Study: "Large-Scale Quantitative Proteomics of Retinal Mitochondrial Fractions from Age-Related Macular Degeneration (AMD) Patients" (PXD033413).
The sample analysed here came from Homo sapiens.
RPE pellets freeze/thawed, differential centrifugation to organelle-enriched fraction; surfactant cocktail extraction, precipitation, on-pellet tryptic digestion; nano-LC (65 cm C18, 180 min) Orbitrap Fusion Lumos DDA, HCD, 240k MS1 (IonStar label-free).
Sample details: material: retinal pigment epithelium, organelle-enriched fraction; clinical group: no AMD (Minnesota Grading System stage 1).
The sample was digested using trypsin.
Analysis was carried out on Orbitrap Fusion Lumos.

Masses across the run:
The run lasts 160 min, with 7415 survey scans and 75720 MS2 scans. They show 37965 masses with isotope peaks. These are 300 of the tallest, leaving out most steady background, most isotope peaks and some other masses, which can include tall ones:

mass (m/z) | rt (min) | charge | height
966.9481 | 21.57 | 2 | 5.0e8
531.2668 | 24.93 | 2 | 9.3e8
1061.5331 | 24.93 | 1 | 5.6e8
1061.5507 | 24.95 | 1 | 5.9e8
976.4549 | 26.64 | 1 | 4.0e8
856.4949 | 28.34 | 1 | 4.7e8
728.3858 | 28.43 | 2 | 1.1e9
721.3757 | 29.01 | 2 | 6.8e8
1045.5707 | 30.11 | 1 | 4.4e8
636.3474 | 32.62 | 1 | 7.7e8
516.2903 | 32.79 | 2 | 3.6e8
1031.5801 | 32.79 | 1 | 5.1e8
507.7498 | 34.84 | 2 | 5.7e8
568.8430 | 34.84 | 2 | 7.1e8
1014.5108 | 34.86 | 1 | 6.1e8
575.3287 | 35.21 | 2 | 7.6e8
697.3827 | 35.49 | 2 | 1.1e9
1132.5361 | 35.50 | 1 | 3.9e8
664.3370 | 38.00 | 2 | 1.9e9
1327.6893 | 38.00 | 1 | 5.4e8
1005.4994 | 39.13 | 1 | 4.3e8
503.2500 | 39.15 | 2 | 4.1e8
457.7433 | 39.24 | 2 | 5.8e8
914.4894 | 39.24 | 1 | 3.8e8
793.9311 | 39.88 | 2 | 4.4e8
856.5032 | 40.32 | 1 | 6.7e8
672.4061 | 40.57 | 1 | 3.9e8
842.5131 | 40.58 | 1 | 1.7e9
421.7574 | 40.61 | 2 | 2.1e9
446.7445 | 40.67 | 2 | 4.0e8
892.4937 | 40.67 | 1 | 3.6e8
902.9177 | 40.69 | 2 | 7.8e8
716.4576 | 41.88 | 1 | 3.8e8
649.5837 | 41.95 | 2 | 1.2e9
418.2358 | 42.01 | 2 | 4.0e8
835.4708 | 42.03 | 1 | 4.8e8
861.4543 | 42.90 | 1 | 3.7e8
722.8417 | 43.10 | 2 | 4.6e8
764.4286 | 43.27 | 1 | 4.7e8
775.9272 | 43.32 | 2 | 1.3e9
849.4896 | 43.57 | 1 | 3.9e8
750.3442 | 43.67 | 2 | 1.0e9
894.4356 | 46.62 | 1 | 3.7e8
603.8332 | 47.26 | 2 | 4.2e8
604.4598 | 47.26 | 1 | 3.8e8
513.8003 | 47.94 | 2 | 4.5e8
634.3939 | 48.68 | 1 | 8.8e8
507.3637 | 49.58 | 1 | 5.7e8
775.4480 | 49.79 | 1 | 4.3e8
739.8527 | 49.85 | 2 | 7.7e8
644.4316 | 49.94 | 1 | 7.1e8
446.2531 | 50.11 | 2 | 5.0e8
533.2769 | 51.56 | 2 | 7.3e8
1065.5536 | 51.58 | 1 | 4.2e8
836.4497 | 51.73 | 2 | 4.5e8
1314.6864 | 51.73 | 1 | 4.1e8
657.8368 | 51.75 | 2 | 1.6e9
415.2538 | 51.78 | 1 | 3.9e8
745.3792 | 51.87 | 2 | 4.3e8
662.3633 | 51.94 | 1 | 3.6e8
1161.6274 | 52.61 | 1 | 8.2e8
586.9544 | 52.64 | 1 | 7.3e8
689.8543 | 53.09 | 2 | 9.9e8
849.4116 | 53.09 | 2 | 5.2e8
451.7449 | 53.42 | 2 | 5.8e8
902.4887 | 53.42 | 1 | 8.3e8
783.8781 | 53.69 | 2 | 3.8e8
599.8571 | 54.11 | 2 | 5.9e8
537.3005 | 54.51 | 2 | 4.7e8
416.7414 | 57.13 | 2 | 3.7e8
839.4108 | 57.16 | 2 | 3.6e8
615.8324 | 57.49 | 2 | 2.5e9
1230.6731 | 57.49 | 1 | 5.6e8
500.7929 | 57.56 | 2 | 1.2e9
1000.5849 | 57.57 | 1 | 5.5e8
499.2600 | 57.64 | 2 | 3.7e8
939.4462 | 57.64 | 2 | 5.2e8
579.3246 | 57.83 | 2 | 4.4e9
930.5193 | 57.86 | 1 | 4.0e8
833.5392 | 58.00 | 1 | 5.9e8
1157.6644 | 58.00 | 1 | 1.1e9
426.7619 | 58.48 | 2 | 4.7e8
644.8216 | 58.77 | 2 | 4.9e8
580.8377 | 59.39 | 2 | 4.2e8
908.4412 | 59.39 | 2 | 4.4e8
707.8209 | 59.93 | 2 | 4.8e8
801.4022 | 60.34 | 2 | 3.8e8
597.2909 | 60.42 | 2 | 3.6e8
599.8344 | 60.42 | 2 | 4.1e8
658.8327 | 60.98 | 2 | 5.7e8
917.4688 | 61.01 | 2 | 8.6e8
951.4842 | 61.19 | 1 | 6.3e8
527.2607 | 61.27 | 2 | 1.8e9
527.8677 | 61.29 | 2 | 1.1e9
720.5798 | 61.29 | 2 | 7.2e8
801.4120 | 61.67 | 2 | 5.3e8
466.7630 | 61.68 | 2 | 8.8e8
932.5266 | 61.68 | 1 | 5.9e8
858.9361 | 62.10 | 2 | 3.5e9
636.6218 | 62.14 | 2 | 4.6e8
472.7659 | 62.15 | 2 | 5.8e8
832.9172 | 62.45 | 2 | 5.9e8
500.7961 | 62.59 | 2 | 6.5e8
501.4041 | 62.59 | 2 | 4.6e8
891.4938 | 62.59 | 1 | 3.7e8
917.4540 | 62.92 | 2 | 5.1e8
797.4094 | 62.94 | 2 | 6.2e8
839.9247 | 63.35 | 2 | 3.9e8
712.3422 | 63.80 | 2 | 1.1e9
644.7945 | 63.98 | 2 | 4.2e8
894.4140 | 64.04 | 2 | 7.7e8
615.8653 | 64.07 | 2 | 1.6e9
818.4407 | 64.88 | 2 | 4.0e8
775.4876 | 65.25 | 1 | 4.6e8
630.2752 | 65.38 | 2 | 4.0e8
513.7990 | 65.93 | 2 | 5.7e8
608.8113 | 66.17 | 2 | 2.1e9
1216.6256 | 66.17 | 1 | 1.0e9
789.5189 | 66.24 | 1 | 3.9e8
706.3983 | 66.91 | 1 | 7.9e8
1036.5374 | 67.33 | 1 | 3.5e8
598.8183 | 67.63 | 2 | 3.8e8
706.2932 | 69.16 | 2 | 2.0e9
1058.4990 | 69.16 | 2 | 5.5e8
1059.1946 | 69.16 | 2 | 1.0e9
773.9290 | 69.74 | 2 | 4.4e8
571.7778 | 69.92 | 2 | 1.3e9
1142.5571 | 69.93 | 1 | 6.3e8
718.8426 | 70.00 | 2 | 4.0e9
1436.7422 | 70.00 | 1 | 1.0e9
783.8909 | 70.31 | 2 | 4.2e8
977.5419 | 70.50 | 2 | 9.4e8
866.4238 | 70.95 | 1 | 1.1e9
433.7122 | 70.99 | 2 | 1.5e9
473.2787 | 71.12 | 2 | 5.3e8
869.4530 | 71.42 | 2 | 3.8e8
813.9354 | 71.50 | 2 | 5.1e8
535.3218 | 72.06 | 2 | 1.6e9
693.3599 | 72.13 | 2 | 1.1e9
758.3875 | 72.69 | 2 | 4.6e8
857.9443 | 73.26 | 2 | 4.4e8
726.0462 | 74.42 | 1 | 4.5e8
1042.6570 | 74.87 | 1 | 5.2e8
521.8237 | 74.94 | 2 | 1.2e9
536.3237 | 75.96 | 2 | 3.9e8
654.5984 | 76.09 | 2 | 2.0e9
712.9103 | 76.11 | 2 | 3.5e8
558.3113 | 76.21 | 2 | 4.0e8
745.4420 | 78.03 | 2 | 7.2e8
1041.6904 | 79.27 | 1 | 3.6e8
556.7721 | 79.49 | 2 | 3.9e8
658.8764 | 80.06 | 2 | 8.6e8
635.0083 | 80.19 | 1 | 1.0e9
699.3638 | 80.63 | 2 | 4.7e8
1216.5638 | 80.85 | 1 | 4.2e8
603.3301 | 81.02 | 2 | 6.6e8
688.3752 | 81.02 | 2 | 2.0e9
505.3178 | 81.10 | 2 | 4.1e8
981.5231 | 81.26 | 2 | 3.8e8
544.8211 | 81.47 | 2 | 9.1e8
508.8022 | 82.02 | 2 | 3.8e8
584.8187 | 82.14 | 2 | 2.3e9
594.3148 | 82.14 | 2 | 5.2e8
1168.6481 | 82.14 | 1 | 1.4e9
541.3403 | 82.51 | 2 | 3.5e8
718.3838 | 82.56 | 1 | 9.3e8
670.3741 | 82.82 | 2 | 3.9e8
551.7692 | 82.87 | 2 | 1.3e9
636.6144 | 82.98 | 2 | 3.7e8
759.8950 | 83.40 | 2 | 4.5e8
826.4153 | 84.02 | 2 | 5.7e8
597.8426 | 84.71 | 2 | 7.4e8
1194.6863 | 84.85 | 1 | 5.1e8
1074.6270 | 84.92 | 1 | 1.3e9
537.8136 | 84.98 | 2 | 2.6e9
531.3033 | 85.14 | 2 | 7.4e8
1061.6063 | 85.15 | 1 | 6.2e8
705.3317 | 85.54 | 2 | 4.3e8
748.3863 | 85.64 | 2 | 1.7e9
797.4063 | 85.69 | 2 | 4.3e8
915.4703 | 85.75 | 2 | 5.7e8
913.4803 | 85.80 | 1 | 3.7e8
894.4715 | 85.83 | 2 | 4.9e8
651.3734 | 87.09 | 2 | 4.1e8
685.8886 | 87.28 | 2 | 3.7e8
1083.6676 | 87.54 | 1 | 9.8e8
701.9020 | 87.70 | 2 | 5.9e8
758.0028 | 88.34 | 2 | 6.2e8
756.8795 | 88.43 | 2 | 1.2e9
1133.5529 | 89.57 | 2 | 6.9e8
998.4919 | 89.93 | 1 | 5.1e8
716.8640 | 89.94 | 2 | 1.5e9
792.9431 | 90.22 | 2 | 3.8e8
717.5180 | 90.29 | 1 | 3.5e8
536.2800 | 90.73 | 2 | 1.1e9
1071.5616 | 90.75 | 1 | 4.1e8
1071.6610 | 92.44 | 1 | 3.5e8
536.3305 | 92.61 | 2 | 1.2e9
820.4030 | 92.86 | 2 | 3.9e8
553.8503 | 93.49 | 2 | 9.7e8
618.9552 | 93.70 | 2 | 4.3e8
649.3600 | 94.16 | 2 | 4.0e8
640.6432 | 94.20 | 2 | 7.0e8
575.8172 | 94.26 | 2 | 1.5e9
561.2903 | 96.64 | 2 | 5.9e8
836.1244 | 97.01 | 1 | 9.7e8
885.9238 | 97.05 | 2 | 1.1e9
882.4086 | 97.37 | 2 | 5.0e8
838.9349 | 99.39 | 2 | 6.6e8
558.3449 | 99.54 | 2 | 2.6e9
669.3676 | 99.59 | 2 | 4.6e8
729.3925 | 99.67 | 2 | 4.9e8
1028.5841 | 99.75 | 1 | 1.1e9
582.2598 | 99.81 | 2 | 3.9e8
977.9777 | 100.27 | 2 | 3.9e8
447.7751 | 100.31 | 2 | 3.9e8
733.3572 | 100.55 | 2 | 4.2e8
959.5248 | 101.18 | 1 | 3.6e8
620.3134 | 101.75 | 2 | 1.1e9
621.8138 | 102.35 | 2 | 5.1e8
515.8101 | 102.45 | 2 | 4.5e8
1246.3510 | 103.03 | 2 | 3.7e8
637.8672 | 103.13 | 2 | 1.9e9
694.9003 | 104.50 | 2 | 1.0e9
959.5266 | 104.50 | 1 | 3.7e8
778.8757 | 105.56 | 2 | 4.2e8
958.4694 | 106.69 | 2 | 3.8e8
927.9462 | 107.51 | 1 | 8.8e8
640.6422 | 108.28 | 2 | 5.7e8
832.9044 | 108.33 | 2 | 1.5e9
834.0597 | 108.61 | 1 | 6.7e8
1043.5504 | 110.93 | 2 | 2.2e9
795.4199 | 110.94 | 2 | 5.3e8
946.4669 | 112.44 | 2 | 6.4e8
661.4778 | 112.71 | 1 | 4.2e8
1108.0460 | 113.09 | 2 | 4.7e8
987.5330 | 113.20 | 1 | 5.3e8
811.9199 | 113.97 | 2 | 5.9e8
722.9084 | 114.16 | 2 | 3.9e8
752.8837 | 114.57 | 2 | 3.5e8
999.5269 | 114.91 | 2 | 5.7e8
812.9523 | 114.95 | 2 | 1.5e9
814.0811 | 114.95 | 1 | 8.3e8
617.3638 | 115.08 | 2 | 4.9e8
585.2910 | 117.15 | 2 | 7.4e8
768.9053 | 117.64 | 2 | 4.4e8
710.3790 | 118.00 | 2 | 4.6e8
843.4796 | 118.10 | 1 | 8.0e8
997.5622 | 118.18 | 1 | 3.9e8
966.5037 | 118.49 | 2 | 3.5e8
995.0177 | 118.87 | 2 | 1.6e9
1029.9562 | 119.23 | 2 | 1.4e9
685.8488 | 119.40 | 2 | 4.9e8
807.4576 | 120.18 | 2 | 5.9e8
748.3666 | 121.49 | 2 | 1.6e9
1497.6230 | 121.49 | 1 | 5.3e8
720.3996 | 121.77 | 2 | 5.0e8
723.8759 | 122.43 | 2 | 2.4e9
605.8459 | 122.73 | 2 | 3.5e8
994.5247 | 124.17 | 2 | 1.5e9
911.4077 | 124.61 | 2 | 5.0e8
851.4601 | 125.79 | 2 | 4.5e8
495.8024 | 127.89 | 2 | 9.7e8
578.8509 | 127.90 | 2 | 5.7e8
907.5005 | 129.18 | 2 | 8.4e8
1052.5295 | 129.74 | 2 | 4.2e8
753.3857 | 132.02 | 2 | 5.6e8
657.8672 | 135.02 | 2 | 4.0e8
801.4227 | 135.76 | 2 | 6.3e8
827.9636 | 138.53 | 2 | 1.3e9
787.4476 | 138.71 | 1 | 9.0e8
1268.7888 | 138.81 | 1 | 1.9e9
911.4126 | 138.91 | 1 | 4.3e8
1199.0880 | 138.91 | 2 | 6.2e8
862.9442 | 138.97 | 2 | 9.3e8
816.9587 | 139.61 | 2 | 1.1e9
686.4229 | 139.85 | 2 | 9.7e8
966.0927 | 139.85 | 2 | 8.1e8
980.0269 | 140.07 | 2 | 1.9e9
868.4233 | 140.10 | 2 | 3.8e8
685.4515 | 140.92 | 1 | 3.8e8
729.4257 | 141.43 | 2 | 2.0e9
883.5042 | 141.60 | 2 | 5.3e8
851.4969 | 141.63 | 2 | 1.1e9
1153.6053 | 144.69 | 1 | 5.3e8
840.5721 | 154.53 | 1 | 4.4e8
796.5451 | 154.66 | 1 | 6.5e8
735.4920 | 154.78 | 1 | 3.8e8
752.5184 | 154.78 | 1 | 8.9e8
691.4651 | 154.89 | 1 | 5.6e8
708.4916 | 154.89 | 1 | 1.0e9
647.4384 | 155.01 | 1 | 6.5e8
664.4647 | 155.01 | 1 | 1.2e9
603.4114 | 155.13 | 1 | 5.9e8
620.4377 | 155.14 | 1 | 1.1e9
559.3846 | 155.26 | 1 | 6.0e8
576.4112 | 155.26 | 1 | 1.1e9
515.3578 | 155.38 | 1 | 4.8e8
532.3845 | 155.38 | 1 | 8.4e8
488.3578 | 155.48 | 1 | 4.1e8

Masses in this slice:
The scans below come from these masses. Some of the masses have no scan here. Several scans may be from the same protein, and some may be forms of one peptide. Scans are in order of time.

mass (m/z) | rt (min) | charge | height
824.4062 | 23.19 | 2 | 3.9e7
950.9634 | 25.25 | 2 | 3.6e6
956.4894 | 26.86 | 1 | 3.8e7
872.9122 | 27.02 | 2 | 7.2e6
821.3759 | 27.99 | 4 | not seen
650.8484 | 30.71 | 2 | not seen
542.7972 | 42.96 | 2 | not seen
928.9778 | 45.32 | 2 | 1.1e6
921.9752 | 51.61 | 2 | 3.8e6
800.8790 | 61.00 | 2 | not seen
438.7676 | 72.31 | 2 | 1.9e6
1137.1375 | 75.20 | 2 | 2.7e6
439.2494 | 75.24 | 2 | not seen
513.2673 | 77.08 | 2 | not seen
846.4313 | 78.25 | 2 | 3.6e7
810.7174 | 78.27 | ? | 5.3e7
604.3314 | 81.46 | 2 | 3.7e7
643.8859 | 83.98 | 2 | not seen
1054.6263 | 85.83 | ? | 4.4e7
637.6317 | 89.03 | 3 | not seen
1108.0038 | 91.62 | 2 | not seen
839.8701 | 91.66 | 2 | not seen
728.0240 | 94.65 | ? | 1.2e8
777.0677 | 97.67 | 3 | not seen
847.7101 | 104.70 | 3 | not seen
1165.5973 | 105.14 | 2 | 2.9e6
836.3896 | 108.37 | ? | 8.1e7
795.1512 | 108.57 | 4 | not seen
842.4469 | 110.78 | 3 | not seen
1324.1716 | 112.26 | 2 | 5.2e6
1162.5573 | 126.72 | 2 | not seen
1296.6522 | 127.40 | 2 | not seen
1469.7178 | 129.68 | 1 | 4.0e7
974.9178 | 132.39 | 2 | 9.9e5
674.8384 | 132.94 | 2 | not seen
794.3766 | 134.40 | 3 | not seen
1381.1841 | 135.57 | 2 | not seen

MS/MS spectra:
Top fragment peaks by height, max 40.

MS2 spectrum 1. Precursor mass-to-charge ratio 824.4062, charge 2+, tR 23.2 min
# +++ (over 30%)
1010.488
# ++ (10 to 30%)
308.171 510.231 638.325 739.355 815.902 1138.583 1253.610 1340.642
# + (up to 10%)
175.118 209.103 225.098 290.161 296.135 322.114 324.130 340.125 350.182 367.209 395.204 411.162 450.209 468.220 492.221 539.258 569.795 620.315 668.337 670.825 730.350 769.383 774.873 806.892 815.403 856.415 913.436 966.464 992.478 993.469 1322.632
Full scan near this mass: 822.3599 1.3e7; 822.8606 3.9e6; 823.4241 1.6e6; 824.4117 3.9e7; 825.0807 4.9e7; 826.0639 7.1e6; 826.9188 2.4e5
Top candidate: VAHSDKPGSTSTASFR
Estimated confidence: 99%
Source protein: Vesicle-associated membrane protein-associated protein A (VAPA, Q9P0L0)
Peak assignments: {"1010.488": "y10", "308.171": "b3", "1138.583": "y11", "1340.642": "y13", "739.355": "y14²⁺", "510.231": "b5", "638.325": "b6", "1253.610": "y12", "815.902": "prec-H2O²⁺ 13C", "815.403": "prec-H2O²⁺", "468.220": "HSDK internal", "395.204": "b4", "774.873": "y15²⁺", "225.098": "HS internal", "730.350": "y14-H2O²⁺", "340.125": "HSD internal", "913.436": "y9", "670.825": "y13²⁺", "620.315": "b6-H2O", "209.103": "AH internal", "993.469": "y10-NH3", "290.161": "b3-H2O", "175.118": "y1", "492.221": "b5-H2O", "992.478": "y10-H2O", "769.383": "y7", "411.162": "AHSD internal", "1322.632": "y13-H2O", "668.337": "y6", "856.415": "y8", "569.795": "y11²⁺", "322.114": "HSD-H2O internal", "367.209": "a4", "296.135": "AHS internal"}

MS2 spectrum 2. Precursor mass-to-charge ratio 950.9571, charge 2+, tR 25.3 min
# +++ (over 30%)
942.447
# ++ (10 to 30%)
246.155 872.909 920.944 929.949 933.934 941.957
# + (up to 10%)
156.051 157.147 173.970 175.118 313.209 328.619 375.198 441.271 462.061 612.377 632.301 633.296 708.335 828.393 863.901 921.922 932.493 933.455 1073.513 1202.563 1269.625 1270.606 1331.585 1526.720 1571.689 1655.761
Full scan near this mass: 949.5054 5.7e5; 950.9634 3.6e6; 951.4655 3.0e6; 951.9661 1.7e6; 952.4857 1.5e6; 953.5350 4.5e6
Top candidate: RRQEEEAGALEAGEEAR
Estimated confidence: 99%
Source protein: Myosin-14 (MYH14, Q7Z406)
Peak assignments: {"942.447": "prec-NH3²⁺", "872.909": "y16²⁺", "941.957": "prec-H2O²⁺", "246.155": "y2", "632.301": "y6", "1526.720": "b14", "375.198": "y3", "1202.563": "y12", "1073.513": "y11", "175.118": "y1", "828.393": "b6", "1655.761": "b15", "313.209": "b2", "1269.625": "b11", "1571.689": "y15-NH3", "441.271": "b3", "863.901": "b16²⁺"}

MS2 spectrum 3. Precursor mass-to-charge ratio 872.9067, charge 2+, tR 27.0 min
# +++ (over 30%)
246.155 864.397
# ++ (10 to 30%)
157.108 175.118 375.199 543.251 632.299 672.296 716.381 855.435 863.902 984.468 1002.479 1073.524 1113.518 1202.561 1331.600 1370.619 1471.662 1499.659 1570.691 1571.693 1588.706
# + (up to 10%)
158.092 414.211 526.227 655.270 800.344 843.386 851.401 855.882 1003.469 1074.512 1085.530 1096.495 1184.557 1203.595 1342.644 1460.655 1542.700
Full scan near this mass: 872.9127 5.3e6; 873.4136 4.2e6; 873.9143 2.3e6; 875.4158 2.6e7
Relative to scan 2, this peptide measures about 156.10 Da lighter. The peaks in common include scan 2's y1, y2, y3, y6, y11 and y12. Shifted by that mass: that scan's b6 to 672.296 (b5 here), b11 to 1113.518 (b10 here), b14 to 1370.619 (b13 here), b15 to 1499.659 (b14 here).
Top candidate: RQEEEAGALEAGEEAR
Estimated confidence: 99%
Source protein: Myosin-14 (MYH14, Q7Z406)
Peak assignments: {"864.397": "prec-NH3²⁺", "246.155": "y2", "1113.518": "b10", "1499.659": "b14", "175.118": "y1", "632.299": "y6", "1073.524": "y11", "1588.706": "y15", "1370.619": "b13", "672.296": "b5", "863.902": "prec-H2O²⁺", "1202.561": "y12", "157.108": "y1-H2O", "1571.693": "y15-NH3", "375.199": "y3", "1331.600": "y13", "1570.691": "b15", "1471.662": "a14", "543.251": "b4", "1002.479": "y10", "984.468": "b9", "1184.557": "b11", "1460.655": "y14", "414.211": "b3", "1096.495": "b10-NH3", "526.227": "b4-NH3", "1542.700": "a15", "800.344": "b7", "158.092": "y1-NH3", "655.270": "b5-NH3"}

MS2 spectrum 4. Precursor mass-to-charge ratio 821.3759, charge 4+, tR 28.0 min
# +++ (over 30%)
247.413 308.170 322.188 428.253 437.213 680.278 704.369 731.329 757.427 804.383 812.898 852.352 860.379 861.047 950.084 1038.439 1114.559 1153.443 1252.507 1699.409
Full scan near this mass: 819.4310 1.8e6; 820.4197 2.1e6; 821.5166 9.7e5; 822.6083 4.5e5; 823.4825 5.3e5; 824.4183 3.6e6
Top candidate: VAHEPVAPPEDKESESEAKVDGETASDSESR
Estimated confidence: 60%
Source protein: Phosphatidate cytidylyltransferase 2 (CDS2, O95674), if the peptide is right
Peak assignments: {"437.213": "b4", "860.379": "y24³⁺", "1153.443": "y11", "1038.439": "y10", "308.170": "b3", "852.352": "y8", "1252.507": "y12", "680.278": "y6", "704.369": "b7"}

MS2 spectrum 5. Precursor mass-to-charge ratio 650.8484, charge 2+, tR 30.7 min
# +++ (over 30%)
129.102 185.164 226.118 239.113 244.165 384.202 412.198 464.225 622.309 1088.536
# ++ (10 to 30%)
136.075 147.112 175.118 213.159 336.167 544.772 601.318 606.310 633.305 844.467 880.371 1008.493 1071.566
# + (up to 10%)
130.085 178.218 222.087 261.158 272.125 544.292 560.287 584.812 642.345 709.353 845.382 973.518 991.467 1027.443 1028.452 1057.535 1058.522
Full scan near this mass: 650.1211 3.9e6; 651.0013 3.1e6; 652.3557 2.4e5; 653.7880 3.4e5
Top candidate: VLDEGKVNMAPK
Estimated confidence: 99%
Source protein: Transport and Golgi organization protein 1 homolog (MIA3, Q5JRA6)
Peak assignments: {"129.102": "y1-H2O", "244.165": "y2", "1088.536": "y10", "185.164": "a2", "844.467": "y8", "601.318": "y11²⁺", "147.112": "y1", "544.772": "y10²⁺", "213.159": "b2", "973.518": "y9", "1057.535": "b10", "642.345": "b6", "130.085": "y1-NH3", "560.287": "y5"}

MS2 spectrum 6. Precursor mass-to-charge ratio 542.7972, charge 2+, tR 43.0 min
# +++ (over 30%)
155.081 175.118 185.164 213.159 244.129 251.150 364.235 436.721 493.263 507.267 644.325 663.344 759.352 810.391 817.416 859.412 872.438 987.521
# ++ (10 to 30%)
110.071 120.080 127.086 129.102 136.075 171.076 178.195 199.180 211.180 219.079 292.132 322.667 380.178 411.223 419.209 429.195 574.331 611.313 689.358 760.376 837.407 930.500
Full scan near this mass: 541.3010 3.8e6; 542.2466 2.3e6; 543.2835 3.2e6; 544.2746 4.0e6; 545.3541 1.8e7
Top candidate: VLLDHFANR
Estimated confidence: 99%
Source protein: Neurogenic locus notch homolog protein 1 (NOTCH1, P46531)
Peak assignments: {"185.164": "a2", "872.438": "y7", "644.325": "y5", "759.352": "y6", "213.159": "b2", "493.263": "y8²⁺", "507.267": "y4", "436.721": "y7²⁺", "175.118": "y1", "120.080": "F immonium", "110.071": "H immonium", "322.667": "y5²⁺", "380.178": "y6²⁺"}

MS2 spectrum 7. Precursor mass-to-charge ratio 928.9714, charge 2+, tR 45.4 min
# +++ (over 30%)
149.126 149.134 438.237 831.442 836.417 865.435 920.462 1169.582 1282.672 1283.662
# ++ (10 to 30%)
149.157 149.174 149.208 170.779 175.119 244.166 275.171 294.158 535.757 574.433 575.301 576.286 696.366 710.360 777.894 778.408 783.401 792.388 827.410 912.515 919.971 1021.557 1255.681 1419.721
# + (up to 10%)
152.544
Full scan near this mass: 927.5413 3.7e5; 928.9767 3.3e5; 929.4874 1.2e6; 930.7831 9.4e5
Top candidate: HLRDQADFSVLHYAGK
Estimated confidence: 90%
Source protein: Myosin-14 (MYH14, Q7Z406)
Peak assignments: {"1282.672": "b11", "438.237": "y4", "836.417": "b7", "1169.582": "b10", "920.462": "prec-NH3²⁺", "710.360": "b12²⁺", "827.410": "b14²⁺", "1419.721": "b12", "575.301": "y5", "919.971": "prec-H2O²⁺", "1021.557": "y9", "275.171": "y3", "535.757": "b9²⁺", "576.286": "b10-H2O²⁺"}

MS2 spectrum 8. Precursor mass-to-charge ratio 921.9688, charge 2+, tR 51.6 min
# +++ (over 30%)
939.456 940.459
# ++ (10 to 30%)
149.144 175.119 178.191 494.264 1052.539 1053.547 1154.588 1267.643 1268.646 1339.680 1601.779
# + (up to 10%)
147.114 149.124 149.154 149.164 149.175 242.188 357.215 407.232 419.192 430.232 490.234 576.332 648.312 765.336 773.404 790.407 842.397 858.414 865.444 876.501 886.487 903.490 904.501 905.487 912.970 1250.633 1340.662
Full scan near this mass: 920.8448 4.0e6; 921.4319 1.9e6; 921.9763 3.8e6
Top candidate: IKDFANTIPGHGGIMDR selected as M+1
Estimated confidence: 99%
Source protein: Phosphatidate cytidylyltransferase 2 (CDS2, O95674) (or a close relative)
Peak assignments: {"940.459": "y9 13C", "939.456": "y9", "1268.646": "y12 13C", "175.119": "y1", "1053.547": "y10 13C", "1052.539": "y10", "1267.643": "y12", "904.501": "b8 13C", "648.312": "y6", "357.215": "b3", "912.970": "prec-NH3²⁺", "842.397": "y8", "790.407": "b7", "903.490": "b8", "242.188": "b2"}

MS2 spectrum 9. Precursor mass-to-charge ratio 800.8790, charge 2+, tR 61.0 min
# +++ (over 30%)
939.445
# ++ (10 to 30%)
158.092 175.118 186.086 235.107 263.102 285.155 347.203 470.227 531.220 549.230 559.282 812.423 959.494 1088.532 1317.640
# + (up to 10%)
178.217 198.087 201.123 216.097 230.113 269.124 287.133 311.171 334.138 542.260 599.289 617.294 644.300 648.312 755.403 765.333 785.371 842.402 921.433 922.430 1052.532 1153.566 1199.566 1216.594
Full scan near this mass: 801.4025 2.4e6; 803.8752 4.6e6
Top candidate: DFANTIPGHGGIMDR
Estimated confidence: 99%
Source protein: Phosphatidate cytidylyltransferase 2 (CDS2, O95674) (or a close relative)
Peak assignments: {"939.445": "y9", "531.220": "b5-H2O", "175.118": "y1", "235.107": "a2", "263.102": "b2", "186.086": "AN internal", "158.092": "y1-NH3", "549.230": "b5", "470.227": "y9²⁺", "648.312": "y6", "269.124": "ANT-H2O internal", "1052.532": "y10", "334.138": "b3", "216.097": "NT internal", "1153.566": "y11", "287.133": "ANT internal", "842.402": "y8", "922.430": "y9-NH3", "785.371": "y7", "921.433": "y9-H2O", "644.300": "b6-H2O", "198.087": "NT-H2O internal"}

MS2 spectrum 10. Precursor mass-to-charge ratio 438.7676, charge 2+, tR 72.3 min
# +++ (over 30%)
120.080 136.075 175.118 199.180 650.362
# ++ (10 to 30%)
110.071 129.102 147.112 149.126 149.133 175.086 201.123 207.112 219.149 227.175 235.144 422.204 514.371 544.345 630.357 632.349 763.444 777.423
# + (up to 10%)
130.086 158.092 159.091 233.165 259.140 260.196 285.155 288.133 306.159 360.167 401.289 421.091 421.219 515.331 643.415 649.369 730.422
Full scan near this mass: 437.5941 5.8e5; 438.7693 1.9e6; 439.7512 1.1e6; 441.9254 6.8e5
Top candidate: ILGTFLGR
Estimated confidence: 90%
Source protein: Ankyrin repeat and IBR domain-containing protein 1 (ANKIB1, Q9P2G1)
Peak assignments: {"650.362": "y6", "120.080": "F immonium", "175.118": "y1", "199.180": "a2", "763.444": "y7", "632.349": "y6-H2O", "227.175": "b2", "158.092": "y1-NH3"}

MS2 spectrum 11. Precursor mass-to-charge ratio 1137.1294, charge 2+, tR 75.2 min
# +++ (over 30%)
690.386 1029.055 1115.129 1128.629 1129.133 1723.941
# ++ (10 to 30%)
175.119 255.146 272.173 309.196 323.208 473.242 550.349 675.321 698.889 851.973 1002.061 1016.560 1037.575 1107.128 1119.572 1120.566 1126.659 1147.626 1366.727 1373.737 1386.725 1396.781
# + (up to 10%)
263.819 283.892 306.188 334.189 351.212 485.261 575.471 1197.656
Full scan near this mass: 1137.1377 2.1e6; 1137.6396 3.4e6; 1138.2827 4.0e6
Top candidate: KAPPRPGPVPEAAQPFLFTPR
Estimated confidence: 90%
Source protein: Myosin-14 (MYH14, Q7Z406)
Peak assignments: {"1129.133": "prec-NH3²⁺ 13C", "690.386": "b14-NH3²⁺", "1723.941": "y16", "1128.629": "prec-NH3²⁺", "1029.055": "y19-NH3²⁺", "1037.575": "y19²⁺", "550.349": "b5", "1147.626": "y10", "255.146": "y2-NH3", "1396.781": "b14", "272.173": "y2", "1126.659": "b11", "1373.737": "y12", "175.119": "y1", "698.889": "b14²⁺", "1197.656": "b12"}

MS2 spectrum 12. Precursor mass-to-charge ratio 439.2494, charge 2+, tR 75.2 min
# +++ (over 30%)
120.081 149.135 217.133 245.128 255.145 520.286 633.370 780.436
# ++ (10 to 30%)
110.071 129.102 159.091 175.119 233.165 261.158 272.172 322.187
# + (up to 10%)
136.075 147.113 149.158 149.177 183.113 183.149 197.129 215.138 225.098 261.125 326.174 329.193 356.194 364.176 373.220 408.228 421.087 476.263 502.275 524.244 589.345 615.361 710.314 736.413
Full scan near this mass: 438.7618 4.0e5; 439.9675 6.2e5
Top candidate: PFLFTPR
Estimated confidence: 99%
Source protein: Myosin-14 (MYH14, Q7Z406)
Peak assignments: {"633.370": "y5", "217.133": "a2", "780.436": "y6", "520.286": "y4", "245.128": "b2", "120.081": "F immonium", "255.145": "y2-NH3", "175.119": "y1", "272.172": "y2", "233.165": "FL-CO internal", "261.158": "FL internal", "502.275": "y4-H2O", "373.220": "y3", "356.194": "y3-NH3", "615.361": "y5-H2O", "408.228": "FLF internal"}

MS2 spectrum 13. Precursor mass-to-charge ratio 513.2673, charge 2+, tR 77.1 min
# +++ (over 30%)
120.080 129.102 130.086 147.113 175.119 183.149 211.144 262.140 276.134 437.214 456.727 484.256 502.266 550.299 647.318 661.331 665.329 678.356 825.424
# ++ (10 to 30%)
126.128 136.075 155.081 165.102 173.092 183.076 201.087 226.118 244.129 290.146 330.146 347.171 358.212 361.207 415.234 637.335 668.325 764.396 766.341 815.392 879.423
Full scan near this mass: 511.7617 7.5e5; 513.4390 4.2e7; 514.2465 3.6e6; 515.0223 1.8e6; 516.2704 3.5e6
Top candidate: LPKDFYDK
Estimated confidence: 65%
Source protein: Cytoskeleton-associated protein 5 (CKAP5, Q14008), if the peptide is right
Peak assignments: {"120.080": "F immonium", "262.140": "y2", "456.727": "y7²⁺", "147.113": "y1", "211.144": "b2", "129.102": "y1-H2O", "183.149": "a2", "130.086": "y1-NH3", "136.075": "Y immonium", "815.392": "y6", "879.423": "b7", "244.129": "y2-H2O", "764.396": "b6", "766.341": "PKDFYD internal"}
Likely also present: EAFQLFDR [z=2] - y1 175.119, b2 201.087, y2 290.146, y3 437.214, y4 550.299, y5 678.356, y6 825.424

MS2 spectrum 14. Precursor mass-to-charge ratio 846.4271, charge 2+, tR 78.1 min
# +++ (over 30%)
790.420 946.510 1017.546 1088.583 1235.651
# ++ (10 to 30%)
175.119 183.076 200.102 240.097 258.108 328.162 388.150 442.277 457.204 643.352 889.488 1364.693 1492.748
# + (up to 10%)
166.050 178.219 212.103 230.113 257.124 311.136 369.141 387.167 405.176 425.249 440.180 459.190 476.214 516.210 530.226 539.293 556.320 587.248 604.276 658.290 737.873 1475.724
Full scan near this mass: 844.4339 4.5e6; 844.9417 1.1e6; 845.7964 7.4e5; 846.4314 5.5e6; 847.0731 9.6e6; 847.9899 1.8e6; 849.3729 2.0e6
Top candidate: AQQEFAAGVFSNPAVR
Estimated confidence: 99%
Source protein: Secretory carrier-associated membrane protein 3 (SCAMP3, O14828)
Peak assignments: {"946.510": "y9", "1017.546": "y10", "1088.583": "y11", "1235.651": "y12", "790.420": "y7", "1364.693": "y13", "200.102": "b2", "442.277": "y4", "258.108": "QE internal", "889.488": "y8", "643.352": "y6", "175.119": "y1", "328.162": "b3", "1492.748": "y14", "183.076": "b2-NH3", "457.204": "b4", "240.097": "QE-H2O internal", "230.113": "QE-CO internal", "405.176": "QEF internal", "425.249": "y4-NH3", "587.248": "b5-NH3", "556.320": "y5", "311.136": "b3-NH3", "476.214": "QEFA internal", "1475.724": "y14-NH3", "440.180": "b4-NH3", "604.276": "b5", "257.124": "QQ internal", "387.167": "QEF-H2O internal", "737.873": "y14-H2O²⁺", "539.293": "y5-NH3", "212.103": "NP internal"}

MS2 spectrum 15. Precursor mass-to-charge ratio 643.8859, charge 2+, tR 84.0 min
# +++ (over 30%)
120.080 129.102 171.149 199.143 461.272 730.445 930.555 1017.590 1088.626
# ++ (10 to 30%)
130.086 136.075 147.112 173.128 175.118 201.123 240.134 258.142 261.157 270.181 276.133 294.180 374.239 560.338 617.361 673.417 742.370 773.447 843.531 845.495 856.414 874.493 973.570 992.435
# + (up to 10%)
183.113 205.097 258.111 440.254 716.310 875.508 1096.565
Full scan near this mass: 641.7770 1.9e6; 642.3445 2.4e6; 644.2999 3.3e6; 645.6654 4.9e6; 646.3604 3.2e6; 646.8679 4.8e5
Top candidate: VVASSLGLVSLGGK
Estimated confidence: 99%
Source protein: Serpin H1 (SERPINH1, P50454)
Peak assignments: {"171.149": "a2", "1088.626": "y12", "199.143": "b2", "730.445": "y8", "1017.590": "y11", "461.272": "y5", "129.102": "y1-H2O", "930.555": "y10", "147.112": "y1", "560.338": "y6", "843.531": "y9", "261.157": "y3", "130.086": "y1-NH3", "201.123": "SL internal", "270.181": "b3", "173.128": "SL-CO internal", "673.417": "y7", "258.142": "VAS internal", "374.239": "y4", "240.134": "VAS-H2O internal", "183.113": "SL-H2O internal"}

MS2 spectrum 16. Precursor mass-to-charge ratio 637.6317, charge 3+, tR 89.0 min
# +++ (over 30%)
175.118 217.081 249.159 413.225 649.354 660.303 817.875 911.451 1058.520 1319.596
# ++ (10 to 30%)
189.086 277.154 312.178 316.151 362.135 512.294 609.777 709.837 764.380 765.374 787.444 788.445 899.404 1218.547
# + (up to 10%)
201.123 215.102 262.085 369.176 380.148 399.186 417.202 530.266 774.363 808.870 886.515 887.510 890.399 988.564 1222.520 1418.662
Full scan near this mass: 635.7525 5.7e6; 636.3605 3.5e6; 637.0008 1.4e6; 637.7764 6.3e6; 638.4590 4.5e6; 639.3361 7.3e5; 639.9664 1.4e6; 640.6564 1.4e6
Top candidate: IYSEVTC[+57.0215]FFDHVTHR
Estimated confidence: 99%
Source protein: Alpha-mannosidase 2 (MAN2A1, Q16706)
Peak assignments: {"249.159": "a2", "817.875": "y13²⁺", "649.354": "y5", "1058.520": "y8", "660.303": "y10²⁺", "413.225": "y3", "911.451": "y7", "217.081": "SE internal", "1319.596": "y10", "175.118": "y1", "764.380": "y6", "1218.547": "y9", "277.154": "b2", "709.837": "y11²⁺", "899.404": "y14²⁺", "512.294": "y4", "609.777": "y9²⁺", "312.178": "y2", "189.086": "SE-CO internal", "316.151": "SEV internal", "362.135": "YSE-H2O internal", "262.085": "TC[+57.0215] internal", "890.399": "y14-H2O²⁺", "201.123": "VT internal", "808.870": "y13-H2O²⁺", "774.363": "y12²⁺", "1418.662": "y11", "380.148": "YSE internal"}

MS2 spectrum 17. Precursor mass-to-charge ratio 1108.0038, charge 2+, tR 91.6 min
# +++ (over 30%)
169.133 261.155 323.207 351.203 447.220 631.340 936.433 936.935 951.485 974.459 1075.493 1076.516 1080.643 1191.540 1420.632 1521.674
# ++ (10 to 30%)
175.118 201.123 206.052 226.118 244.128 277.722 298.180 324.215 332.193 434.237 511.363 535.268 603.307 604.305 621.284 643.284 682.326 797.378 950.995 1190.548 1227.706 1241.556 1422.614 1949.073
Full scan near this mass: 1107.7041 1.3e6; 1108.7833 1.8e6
Top candidate: DLDPGPVTTEDTPMDAIDANK
Estimated confidence: 99%
Source protein: Transport and Golgi organization protein 1 homolog (MIA3, Q5JRA6)
Peak assignments: {"936.935": "y18²⁺ 13C", "974.459": "y9", "1521.674": "y14", "936.433": "y18²⁺", "1420.632": "y13", "447.220": "y4", "351.203": "PGPV internal", "261.155": "y2", "631.340": "y6", "1075.493": "y10", "332.193": "y3", "1190.548": "y11", "201.123": "a2", "1241.556": "b12", "244.128": "y2-NH3"}

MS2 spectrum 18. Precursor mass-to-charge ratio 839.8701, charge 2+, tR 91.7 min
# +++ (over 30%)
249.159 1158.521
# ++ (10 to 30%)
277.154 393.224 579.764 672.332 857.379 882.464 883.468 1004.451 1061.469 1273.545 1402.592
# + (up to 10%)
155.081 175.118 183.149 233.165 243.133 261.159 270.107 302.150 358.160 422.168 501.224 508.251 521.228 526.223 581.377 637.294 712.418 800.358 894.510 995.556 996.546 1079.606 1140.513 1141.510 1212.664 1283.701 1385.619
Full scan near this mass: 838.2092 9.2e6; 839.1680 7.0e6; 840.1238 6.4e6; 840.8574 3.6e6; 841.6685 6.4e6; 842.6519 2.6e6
Top candidate: YIEDPGFGYEDFAR
Estimated confidence: 99%
Source protein: Sestrin-3 (SESN3, P58005)
Peak assignments: {"1158.521": "y10", "249.159": "a2", "857.379": "y7", "1061.469": "y9", "277.154": "b2", "393.224": "y3", "1402.592": "y12", "579.764": "y10²⁺", "1004.451": "y8", "1273.545": "y11", "175.118": "y1", "637.294": "y5", "508.251": "y4", "155.081": "PG internal", "358.160": "IED internal", "302.150": "PGF internal", "800.358": "y6", "270.107": "DPG internal", "243.133": "IE internal", "521.228": "b4", "1140.513": "y10-H2O"}

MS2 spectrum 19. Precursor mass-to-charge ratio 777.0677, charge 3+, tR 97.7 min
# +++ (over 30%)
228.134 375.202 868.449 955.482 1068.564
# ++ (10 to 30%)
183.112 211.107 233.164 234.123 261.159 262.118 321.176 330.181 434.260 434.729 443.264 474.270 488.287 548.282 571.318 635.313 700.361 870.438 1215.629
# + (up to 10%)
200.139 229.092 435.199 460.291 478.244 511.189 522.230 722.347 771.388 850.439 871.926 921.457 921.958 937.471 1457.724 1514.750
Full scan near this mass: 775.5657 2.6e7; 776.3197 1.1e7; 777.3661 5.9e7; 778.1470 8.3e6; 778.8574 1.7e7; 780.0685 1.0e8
Top candidate: INFLVNNGGGQFLSPAEHISSK
Estimated confidence: 99%
Source protein: Peroxisomal trans-2-enoyl-CoA reductase (PECR, Q9BY49)
Peak assignments: {"868.449": "y8", "955.482": "y9", "228.134": "b2", "375.202": "b3", "1068.564": "y10", "1215.629": "y11", "571.318": "y5", "321.176": "y3", "635.313": "PAEHIS internal", "434.729": "y8²⁺", "233.164": "FL-CO internal", "261.159": "FL internal", "211.107": "b2-NH3", "700.361": "y6", "548.282": "PAEHI internal", "434.260": "y4", "262.118": "NF internal", "234.123": "NF-CO internal", "474.270": "NFLV internal", "488.287": "b4", "921.958": "y18²⁺ 13C", "871.926": "y17²⁺", "1514.750": "y15", "937.471": "y9-H2O", "435.199": "PAEH internal", "478.244": "y9²⁺", "200.139": "a2", "1457.724": "y14", "850.439": "y8-H2O", "921.457": "y18²⁺", "229.092": "NN internal", "460.291": "a4"}

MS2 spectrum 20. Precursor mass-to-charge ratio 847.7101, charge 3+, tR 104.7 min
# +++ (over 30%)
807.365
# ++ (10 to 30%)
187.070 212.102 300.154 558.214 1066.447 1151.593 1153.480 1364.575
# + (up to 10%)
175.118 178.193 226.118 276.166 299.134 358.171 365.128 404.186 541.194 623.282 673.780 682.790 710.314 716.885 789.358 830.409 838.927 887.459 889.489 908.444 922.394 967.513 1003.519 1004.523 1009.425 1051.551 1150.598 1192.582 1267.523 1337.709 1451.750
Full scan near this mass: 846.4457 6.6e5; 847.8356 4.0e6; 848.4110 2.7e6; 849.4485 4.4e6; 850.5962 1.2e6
Top candidate: GELLGC[+57.0215]FGLTEPNSGSDPSSMETR
Estimated confidence: 99%
Source protein: Glutaryl-CoA dehydrogenase, mitochondrial (GCDH, Q92947)
Peak assignments: {"807.365": "y7", "1364.575": "y13", "300.154": "b3", "1066.447": "y10", "212.102": "PN internal", "1153.480": "y11", "187.070": "b2", "558.214": "PNSGSD internal", "922.394": "y8", "710.314": "y6", "276.166": "y2", "175.118": "y1", "623.282": "y5", "682.790": "y13²⁺", "1009.425": "y9", "404.186": "y7²⁺", "1267.523": "y12", "789.358": "y7-H2O", "299.134": "PNS internal", "365.128": "GC[+57.0215]F internal", "673.780": "y13-H2O²⁺"}

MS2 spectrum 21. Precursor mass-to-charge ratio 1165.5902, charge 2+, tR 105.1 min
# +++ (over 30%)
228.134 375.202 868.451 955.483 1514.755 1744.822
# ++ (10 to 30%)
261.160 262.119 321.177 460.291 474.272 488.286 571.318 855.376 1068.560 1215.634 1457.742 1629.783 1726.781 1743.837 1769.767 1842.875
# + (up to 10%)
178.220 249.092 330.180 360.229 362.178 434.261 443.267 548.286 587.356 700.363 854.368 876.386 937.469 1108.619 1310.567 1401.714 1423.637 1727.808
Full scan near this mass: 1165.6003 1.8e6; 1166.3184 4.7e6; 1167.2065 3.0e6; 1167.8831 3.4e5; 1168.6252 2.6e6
Relative to scan 19, the neutral mass is about 0.98 Da heavier. Recurring here: scan 19's y5, y6, y8, y9, y10, y11, y14 and y15.
Top candidate: INFLVNN[+0.9840]GGGQFLSPAEHISSK
Estimated confidence: 98%
Source protein: Peroxisomal trans-2-enoyl-CoA reductase (PECR, Q9BY49)
Peak assignments: {"375.202": "b3", "868.451": "y8", "228.134": "b2", "955.483": "y9", "1514.755": "y15", "1743.837": "y17", "1629.783": "y16", "1215.634": "y11", "474.272": "NFLV internal", "488.286": "b4", "321.177": "y3", "571.318": "y5", "1068.560": "y10", "261.160": "FL internal", "460.291": "a4", "1457.742": "y14", "262.119": "NF internal", "434.261": "y4", "548.286": "PAEHI internal", "700.363": "y6", "937.469": "y9-H2O", "587.356": "b5", "360.229": "FLV internal"}

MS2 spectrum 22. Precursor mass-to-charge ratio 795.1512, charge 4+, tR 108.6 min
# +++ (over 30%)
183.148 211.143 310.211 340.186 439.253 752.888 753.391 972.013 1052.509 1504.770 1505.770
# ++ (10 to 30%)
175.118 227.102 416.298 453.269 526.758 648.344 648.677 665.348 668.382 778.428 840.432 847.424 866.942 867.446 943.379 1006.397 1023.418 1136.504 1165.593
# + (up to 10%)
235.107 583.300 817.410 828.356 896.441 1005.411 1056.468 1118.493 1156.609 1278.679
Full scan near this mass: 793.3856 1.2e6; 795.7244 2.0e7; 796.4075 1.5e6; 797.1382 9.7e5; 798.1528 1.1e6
Top candidate: YASIC[+57.0215]QQN[+0.9840]GIVPIVEPEILPDGDHDLKR
Estimated confidence: 90%
Source protein: Fructose-bisphosphate aldolase A (ALDOA, P04075) (or a close relative)
Peak assignments: {"1052.509": "y9", "183.148": "PI-CO internal", "211.143": "PI internal", "1505.770": "y13 13C", "1504.770": "y13", "753.391": "y13²⁺ 13C", "439.253": "PIVE internal", "972.013": "y17²⁺", "340.186": "PEI internal", "752.888": "y13²⁺", "310.211": "IVP internal", "1023.418": "b9", "1165.593": "y10", "668.382": "y5", "840.432": "y7", "227.102": "EP internal", "1136.504": "b10", "867.446": "y15²⁺ 13C", "648.677": "y17³⁺ 13C", "526.758": "y9²⁺", "866.942": "y15²⁺", "648.344": "y17³⁺", "453.269": "PEIL internal", "1006.397": "b9-NH3", "416.298": "y3", "175.118": "y1", "665.348": "PIVEPE internal", "583.300": "y10²⁺", "1118.493": "b10-H2O", "1005.411": "b9-H2O", "1278.679": "y11", "817.410": "y14²⁺", "235.107": "b2"}

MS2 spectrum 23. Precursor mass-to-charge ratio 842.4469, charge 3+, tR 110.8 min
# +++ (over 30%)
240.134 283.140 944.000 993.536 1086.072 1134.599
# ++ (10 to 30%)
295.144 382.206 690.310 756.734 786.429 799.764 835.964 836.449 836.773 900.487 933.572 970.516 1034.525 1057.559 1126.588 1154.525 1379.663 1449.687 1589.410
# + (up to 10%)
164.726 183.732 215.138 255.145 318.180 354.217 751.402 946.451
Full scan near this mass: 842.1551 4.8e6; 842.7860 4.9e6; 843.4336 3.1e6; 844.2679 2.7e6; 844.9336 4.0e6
Top candidate: EKPGQVSEVAQLISQTLEQERR
Estimated confidence: 90%
Source protein: Neurabin-1 (PPP1R9A, Q9ULJ8)
Peak assignments: {"1134.599": "y20²⁺", "944.000": "y16²⁺", "283.140": "PGQ internal", "1086.072": "y19²⁺", "240.134": "b2-H2O", "993.536": "y17²⁺", "836.449": "prec-H2O³⁺", "836.773": "prec-NH3³⁺", "756.734": "y20³⁺", "900.487": "y15²⁺", "382.206": "PGQV internal", "835.964": "y14²⁺", "1057.559": "y18²⁺", "786.429": "y13²⁺", "215.138": "TL internal"}

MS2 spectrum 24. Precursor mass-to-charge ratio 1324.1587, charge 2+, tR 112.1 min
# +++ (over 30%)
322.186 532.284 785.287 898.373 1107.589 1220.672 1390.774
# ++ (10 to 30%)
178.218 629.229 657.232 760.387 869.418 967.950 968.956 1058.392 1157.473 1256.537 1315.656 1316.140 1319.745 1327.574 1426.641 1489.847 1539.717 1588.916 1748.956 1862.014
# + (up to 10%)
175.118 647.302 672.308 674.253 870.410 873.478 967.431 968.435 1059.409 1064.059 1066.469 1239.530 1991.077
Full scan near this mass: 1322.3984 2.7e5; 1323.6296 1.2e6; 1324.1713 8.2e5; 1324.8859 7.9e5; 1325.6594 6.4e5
Top candidate: no confident match
Several fragments fit a peptide of similar m/z: TC[+57.0215]EEHQLC[+57.0215]VVAVLPHILDTGAAGR [z=2] - y1 175.118, y6 532.284, b5 657.232, b6 785.287, y9 873.478, b7 898.373, y11 1107.589, b9 1157.473, y12 1220.672, b10 1256.537, y13 1319.745, b11 1327.574, y14 1390.774, b12 1426.641, y15 1489.847, y16 1588.916, y17 1748.956

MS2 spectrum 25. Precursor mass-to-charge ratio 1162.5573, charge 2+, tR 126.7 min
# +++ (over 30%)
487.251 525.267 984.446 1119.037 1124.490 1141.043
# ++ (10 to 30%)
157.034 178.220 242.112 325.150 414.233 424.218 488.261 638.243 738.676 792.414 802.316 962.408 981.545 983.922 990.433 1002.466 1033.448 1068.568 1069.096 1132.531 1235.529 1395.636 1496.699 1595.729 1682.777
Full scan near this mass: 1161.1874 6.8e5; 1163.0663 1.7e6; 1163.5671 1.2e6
Top candidate: PGSTVTVSVMLQPFDYDPNEK
Estimated confidence: 90%
Source protein: Vesicle-associated membrane protein-associated protein A (VAPA, Q9P0L0)
Peak assignments: {"487.251": "y4", "1124.490": "y9", "525.267": "b6-H2O", "1682.777": "y14", "638.243": "PFDYD internal", "1235.529": "y10-NH3", "325.150": "b4-H2O", "1595.729": "y13", "1496.699": "y12", "424.218": "b5-H2O", "242.112": "b3"}

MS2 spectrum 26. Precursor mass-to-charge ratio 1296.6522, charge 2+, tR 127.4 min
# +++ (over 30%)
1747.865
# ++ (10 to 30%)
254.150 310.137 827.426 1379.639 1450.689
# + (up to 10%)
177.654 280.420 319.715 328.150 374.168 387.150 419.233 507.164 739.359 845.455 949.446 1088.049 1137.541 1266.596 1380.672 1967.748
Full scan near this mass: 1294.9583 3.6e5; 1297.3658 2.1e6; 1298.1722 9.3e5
Top candidate: ATVFPETVPSLALETSGTTSELEGR
Estimated confidence: 90%
Source protein: Bridge-like lipid transfer protein family member 2 (BLTP2, Q14667)
Peak assignments: {"1747.865": "y17", "254.150": "b3-H2O", "1450.689": "y14", "310.137": "PET-H2O internal", "827.426": "b8-H2O", "1379.639": "y13", "1137.541": "y11", "1266.596": "y12", "419.233": "b4", "949.446": "y9", "845.455": "b8", "374.168": "FPE internal", "328.150": "PET internal"}

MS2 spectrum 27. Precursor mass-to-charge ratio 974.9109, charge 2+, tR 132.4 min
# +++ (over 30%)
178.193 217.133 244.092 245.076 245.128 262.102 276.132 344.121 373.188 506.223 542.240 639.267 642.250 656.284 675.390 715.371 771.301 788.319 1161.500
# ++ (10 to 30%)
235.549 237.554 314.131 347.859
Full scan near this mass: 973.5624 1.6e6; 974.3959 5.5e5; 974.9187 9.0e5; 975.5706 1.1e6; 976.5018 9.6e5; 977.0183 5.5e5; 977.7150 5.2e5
Top candidate: DGGNPFAEPSELDNPFQD
Estimated confidence: 60%
Source protein: Secretory carrier-associated membrane protein 3 (SCAMP3, O14828), if the peptide is right
Peak assignments: {"506.223": "y4", "245.128": "PF internal", "1161.500": "y10", "217.133": "PF-CO internal", "245.076": "y2-NH3", "656.284": "PSELDN internal", "262.102": "y2", "373.188": "PFQ internal", "788.319": "b8", "771.301": "b8-NH3", "244.092": "y2-H2O", "344.121": "b4", "542.240": "PSELD internal", "276.132": "FQ internal", "642.250": "b7-NH3"}

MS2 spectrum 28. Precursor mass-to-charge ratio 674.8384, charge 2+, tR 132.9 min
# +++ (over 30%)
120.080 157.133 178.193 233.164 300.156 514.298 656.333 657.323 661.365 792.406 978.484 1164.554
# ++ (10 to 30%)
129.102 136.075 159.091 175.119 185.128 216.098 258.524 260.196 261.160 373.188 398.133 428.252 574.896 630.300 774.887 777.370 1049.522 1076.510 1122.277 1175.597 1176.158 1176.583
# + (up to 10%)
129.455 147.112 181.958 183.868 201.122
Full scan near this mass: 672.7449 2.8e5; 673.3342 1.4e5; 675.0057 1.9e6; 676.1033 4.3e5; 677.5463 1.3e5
Top candidate: ALDAWMFPLER
Estimated confidence: 99%
Source protein: Platelet-activating factor acetylhydrolase 2, cytoplasmic (PAFAH2, Q99487)
Peak assignments: {"792.406": "y6", "120.080": "F immonium", "978.484": "y7", "661.365": "y5", "514.298": "y4", "300.156": "b3", "157.133": "a2", "1164.554": "y9", "1049.522": "y8", "159.091": "W immonium", "185.128": "b2", "175.119": "y1"}

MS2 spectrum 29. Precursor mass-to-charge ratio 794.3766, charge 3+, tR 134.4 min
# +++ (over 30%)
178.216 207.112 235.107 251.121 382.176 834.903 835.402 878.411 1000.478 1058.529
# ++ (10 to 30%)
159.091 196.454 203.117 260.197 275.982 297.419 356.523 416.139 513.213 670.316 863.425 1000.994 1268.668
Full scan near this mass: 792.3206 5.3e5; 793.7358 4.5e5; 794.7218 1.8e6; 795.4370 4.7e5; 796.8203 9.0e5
Top candidate: SFFMISPTDQQVHC[+57.0215]WAWLK
Estimated confidence: 90%
Source protein: Pyruvate dehydrogenase phosphatase regulatory subunit, mitochondrial (PDPR, Q8NCN5)
Peak assignments: {"207.112": "a2", "382.176": "b3", "835.402": "y13²⁺ 13C", "878.411": "y14²⁺", "235.107": "b2", "834.903": "y13²⁺", "1000.478": "y7", "513.213": "b4", "863.425": "y6", "159.091": "W immonium", "260.197": "y2"}

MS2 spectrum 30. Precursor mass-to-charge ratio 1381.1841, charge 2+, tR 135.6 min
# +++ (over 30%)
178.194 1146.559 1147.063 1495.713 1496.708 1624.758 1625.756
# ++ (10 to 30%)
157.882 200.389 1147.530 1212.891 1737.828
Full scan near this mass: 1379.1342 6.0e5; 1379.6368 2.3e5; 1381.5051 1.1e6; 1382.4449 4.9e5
Top candidate: VIQEPQSELLEPVC[+57.0215]HQLFEFYR
Estimated confidence: 60%
Source protein: Hyccin (HYCC1, Q9BYI3), if the peptide is right
Peak assignments: {"1496.708": "y11 13C", "1495.713": "y11", "1147.063": "y18²⁺ 13C", "1146.559": "y18²⁺", "1625.756": "y12 13C", "1624.758": "y12", "1737.828": "y13"}

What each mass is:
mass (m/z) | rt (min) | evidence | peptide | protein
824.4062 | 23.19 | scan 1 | VAHSDKPGSTSTASFR | VAPA
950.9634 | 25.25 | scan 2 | RRQEEEAGALEAGEEAR | MYH14
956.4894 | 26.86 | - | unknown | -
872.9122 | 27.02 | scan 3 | RQEEEAGALEAGEEAR | MYH14
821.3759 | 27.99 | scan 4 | VAHEPVAPPEDKESESEAKVDGETASDSESR (uncertain) | CDS2, if the peptide is right
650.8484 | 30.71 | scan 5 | VLDEGKVNMAPK | MIA3
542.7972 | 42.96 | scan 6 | VLLDHFANR | NOTCH1
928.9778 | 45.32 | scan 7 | HLRDQADFSVLHYAGK | MYH14
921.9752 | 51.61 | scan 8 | IKDFANTIPGHGGIMDR selected as M+1 | CDS2 (or a close relative)
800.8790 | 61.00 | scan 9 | DFANTIPGHGGIMDR | CDS2 (or a close relative)
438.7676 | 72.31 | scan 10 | ILGTFLGR | ANKIB1
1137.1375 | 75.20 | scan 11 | KAPPRPGPVPEAAQPFLFTPR | MYH14
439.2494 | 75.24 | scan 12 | PFLFTPR | MYH14
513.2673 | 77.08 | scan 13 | LPKDFYDK (uncertain) | CKAP5, if the peptide is right
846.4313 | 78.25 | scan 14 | AQQEFAAGVFSNPAVR | SCAMP3
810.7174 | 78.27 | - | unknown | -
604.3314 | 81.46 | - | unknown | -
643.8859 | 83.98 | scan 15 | VVASSLGLVSLGGK | SERPINH1
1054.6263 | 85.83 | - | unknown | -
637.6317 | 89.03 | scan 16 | IYSEVTC[+57.0215]FFDHVTHR | MAN2A1
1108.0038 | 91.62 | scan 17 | DLDPGPVTTEDTPMDAIDANK | MIA3
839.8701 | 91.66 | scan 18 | YIEDPGFGYEDFAR | SESN3
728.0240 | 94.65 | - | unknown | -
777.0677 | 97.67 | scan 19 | INFLVNNGGGQFLSPAEHISSK | PECR
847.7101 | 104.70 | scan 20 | GELLGC[+57.0215]FGLTEPNSGSDPSSMETR | GCDH
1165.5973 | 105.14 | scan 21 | INFLVNN[+0.9840]GGGQFLSPAEHISSK | PECR
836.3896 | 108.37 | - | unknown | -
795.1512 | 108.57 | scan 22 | YASIC[+57.0215]QQN[+0.9840]GIVPIVEPEILPDGDHDLKR | ALDOA (or a close relative)
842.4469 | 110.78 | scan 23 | EKPGQVSEVAQLISQTLEQERR | PPP1R9A
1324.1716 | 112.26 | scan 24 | unknown | -
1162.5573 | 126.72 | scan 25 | PGSTVTVSVMLQPFDYDPNEK | VAPA
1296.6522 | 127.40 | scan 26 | ATVFPETVPSLALETSGTTSELEGR | BLTP2
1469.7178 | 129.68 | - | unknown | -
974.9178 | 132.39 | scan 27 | DGGNPFAEPSELDNPFQD (uncertain) | SCAMP3, if the peptide is right
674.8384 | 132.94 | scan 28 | ALDAWMFPLER | PAFAH2
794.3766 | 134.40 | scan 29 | SFFMISPTDQQVHC[+57.0215]WAWLK | PDPR
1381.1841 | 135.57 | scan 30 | VIQEPQSELLEPVC[+57.0215]HQLFEFYR (uncertain) | HYCC1, if the peptide is right

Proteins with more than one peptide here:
- Scans 1 and 25: 2 peptides of Vesicle-associated membrane protein-associated protein A (VAPA, Q9P0L0). These scans cover residues 70-90 and 206-221 of its 249 residues.
- Scans 2, 3, 7, 11 and 12: 5 peptides of Myosin-14 (MYH14, Q7Z406). These scans cover residues 12-32, 587-602 and 1395-1411 of its 1995 residues.
- Scans 5 and 17: 2 peptides of Transport and Golgi organization protein 1 homolog (MIA3, Q5JRA6). These scans cover residues 1107-1127 and 1749-1760 of its 1907 residues.
- Scans 8 and 9: 2 peptides of Phosphatidate cytidylyltransferase 2 (CDS2, O95674). These scans cover residues 366-382 of its 445 residues. Each could also come from a close relative. Scan 4 may belong here too.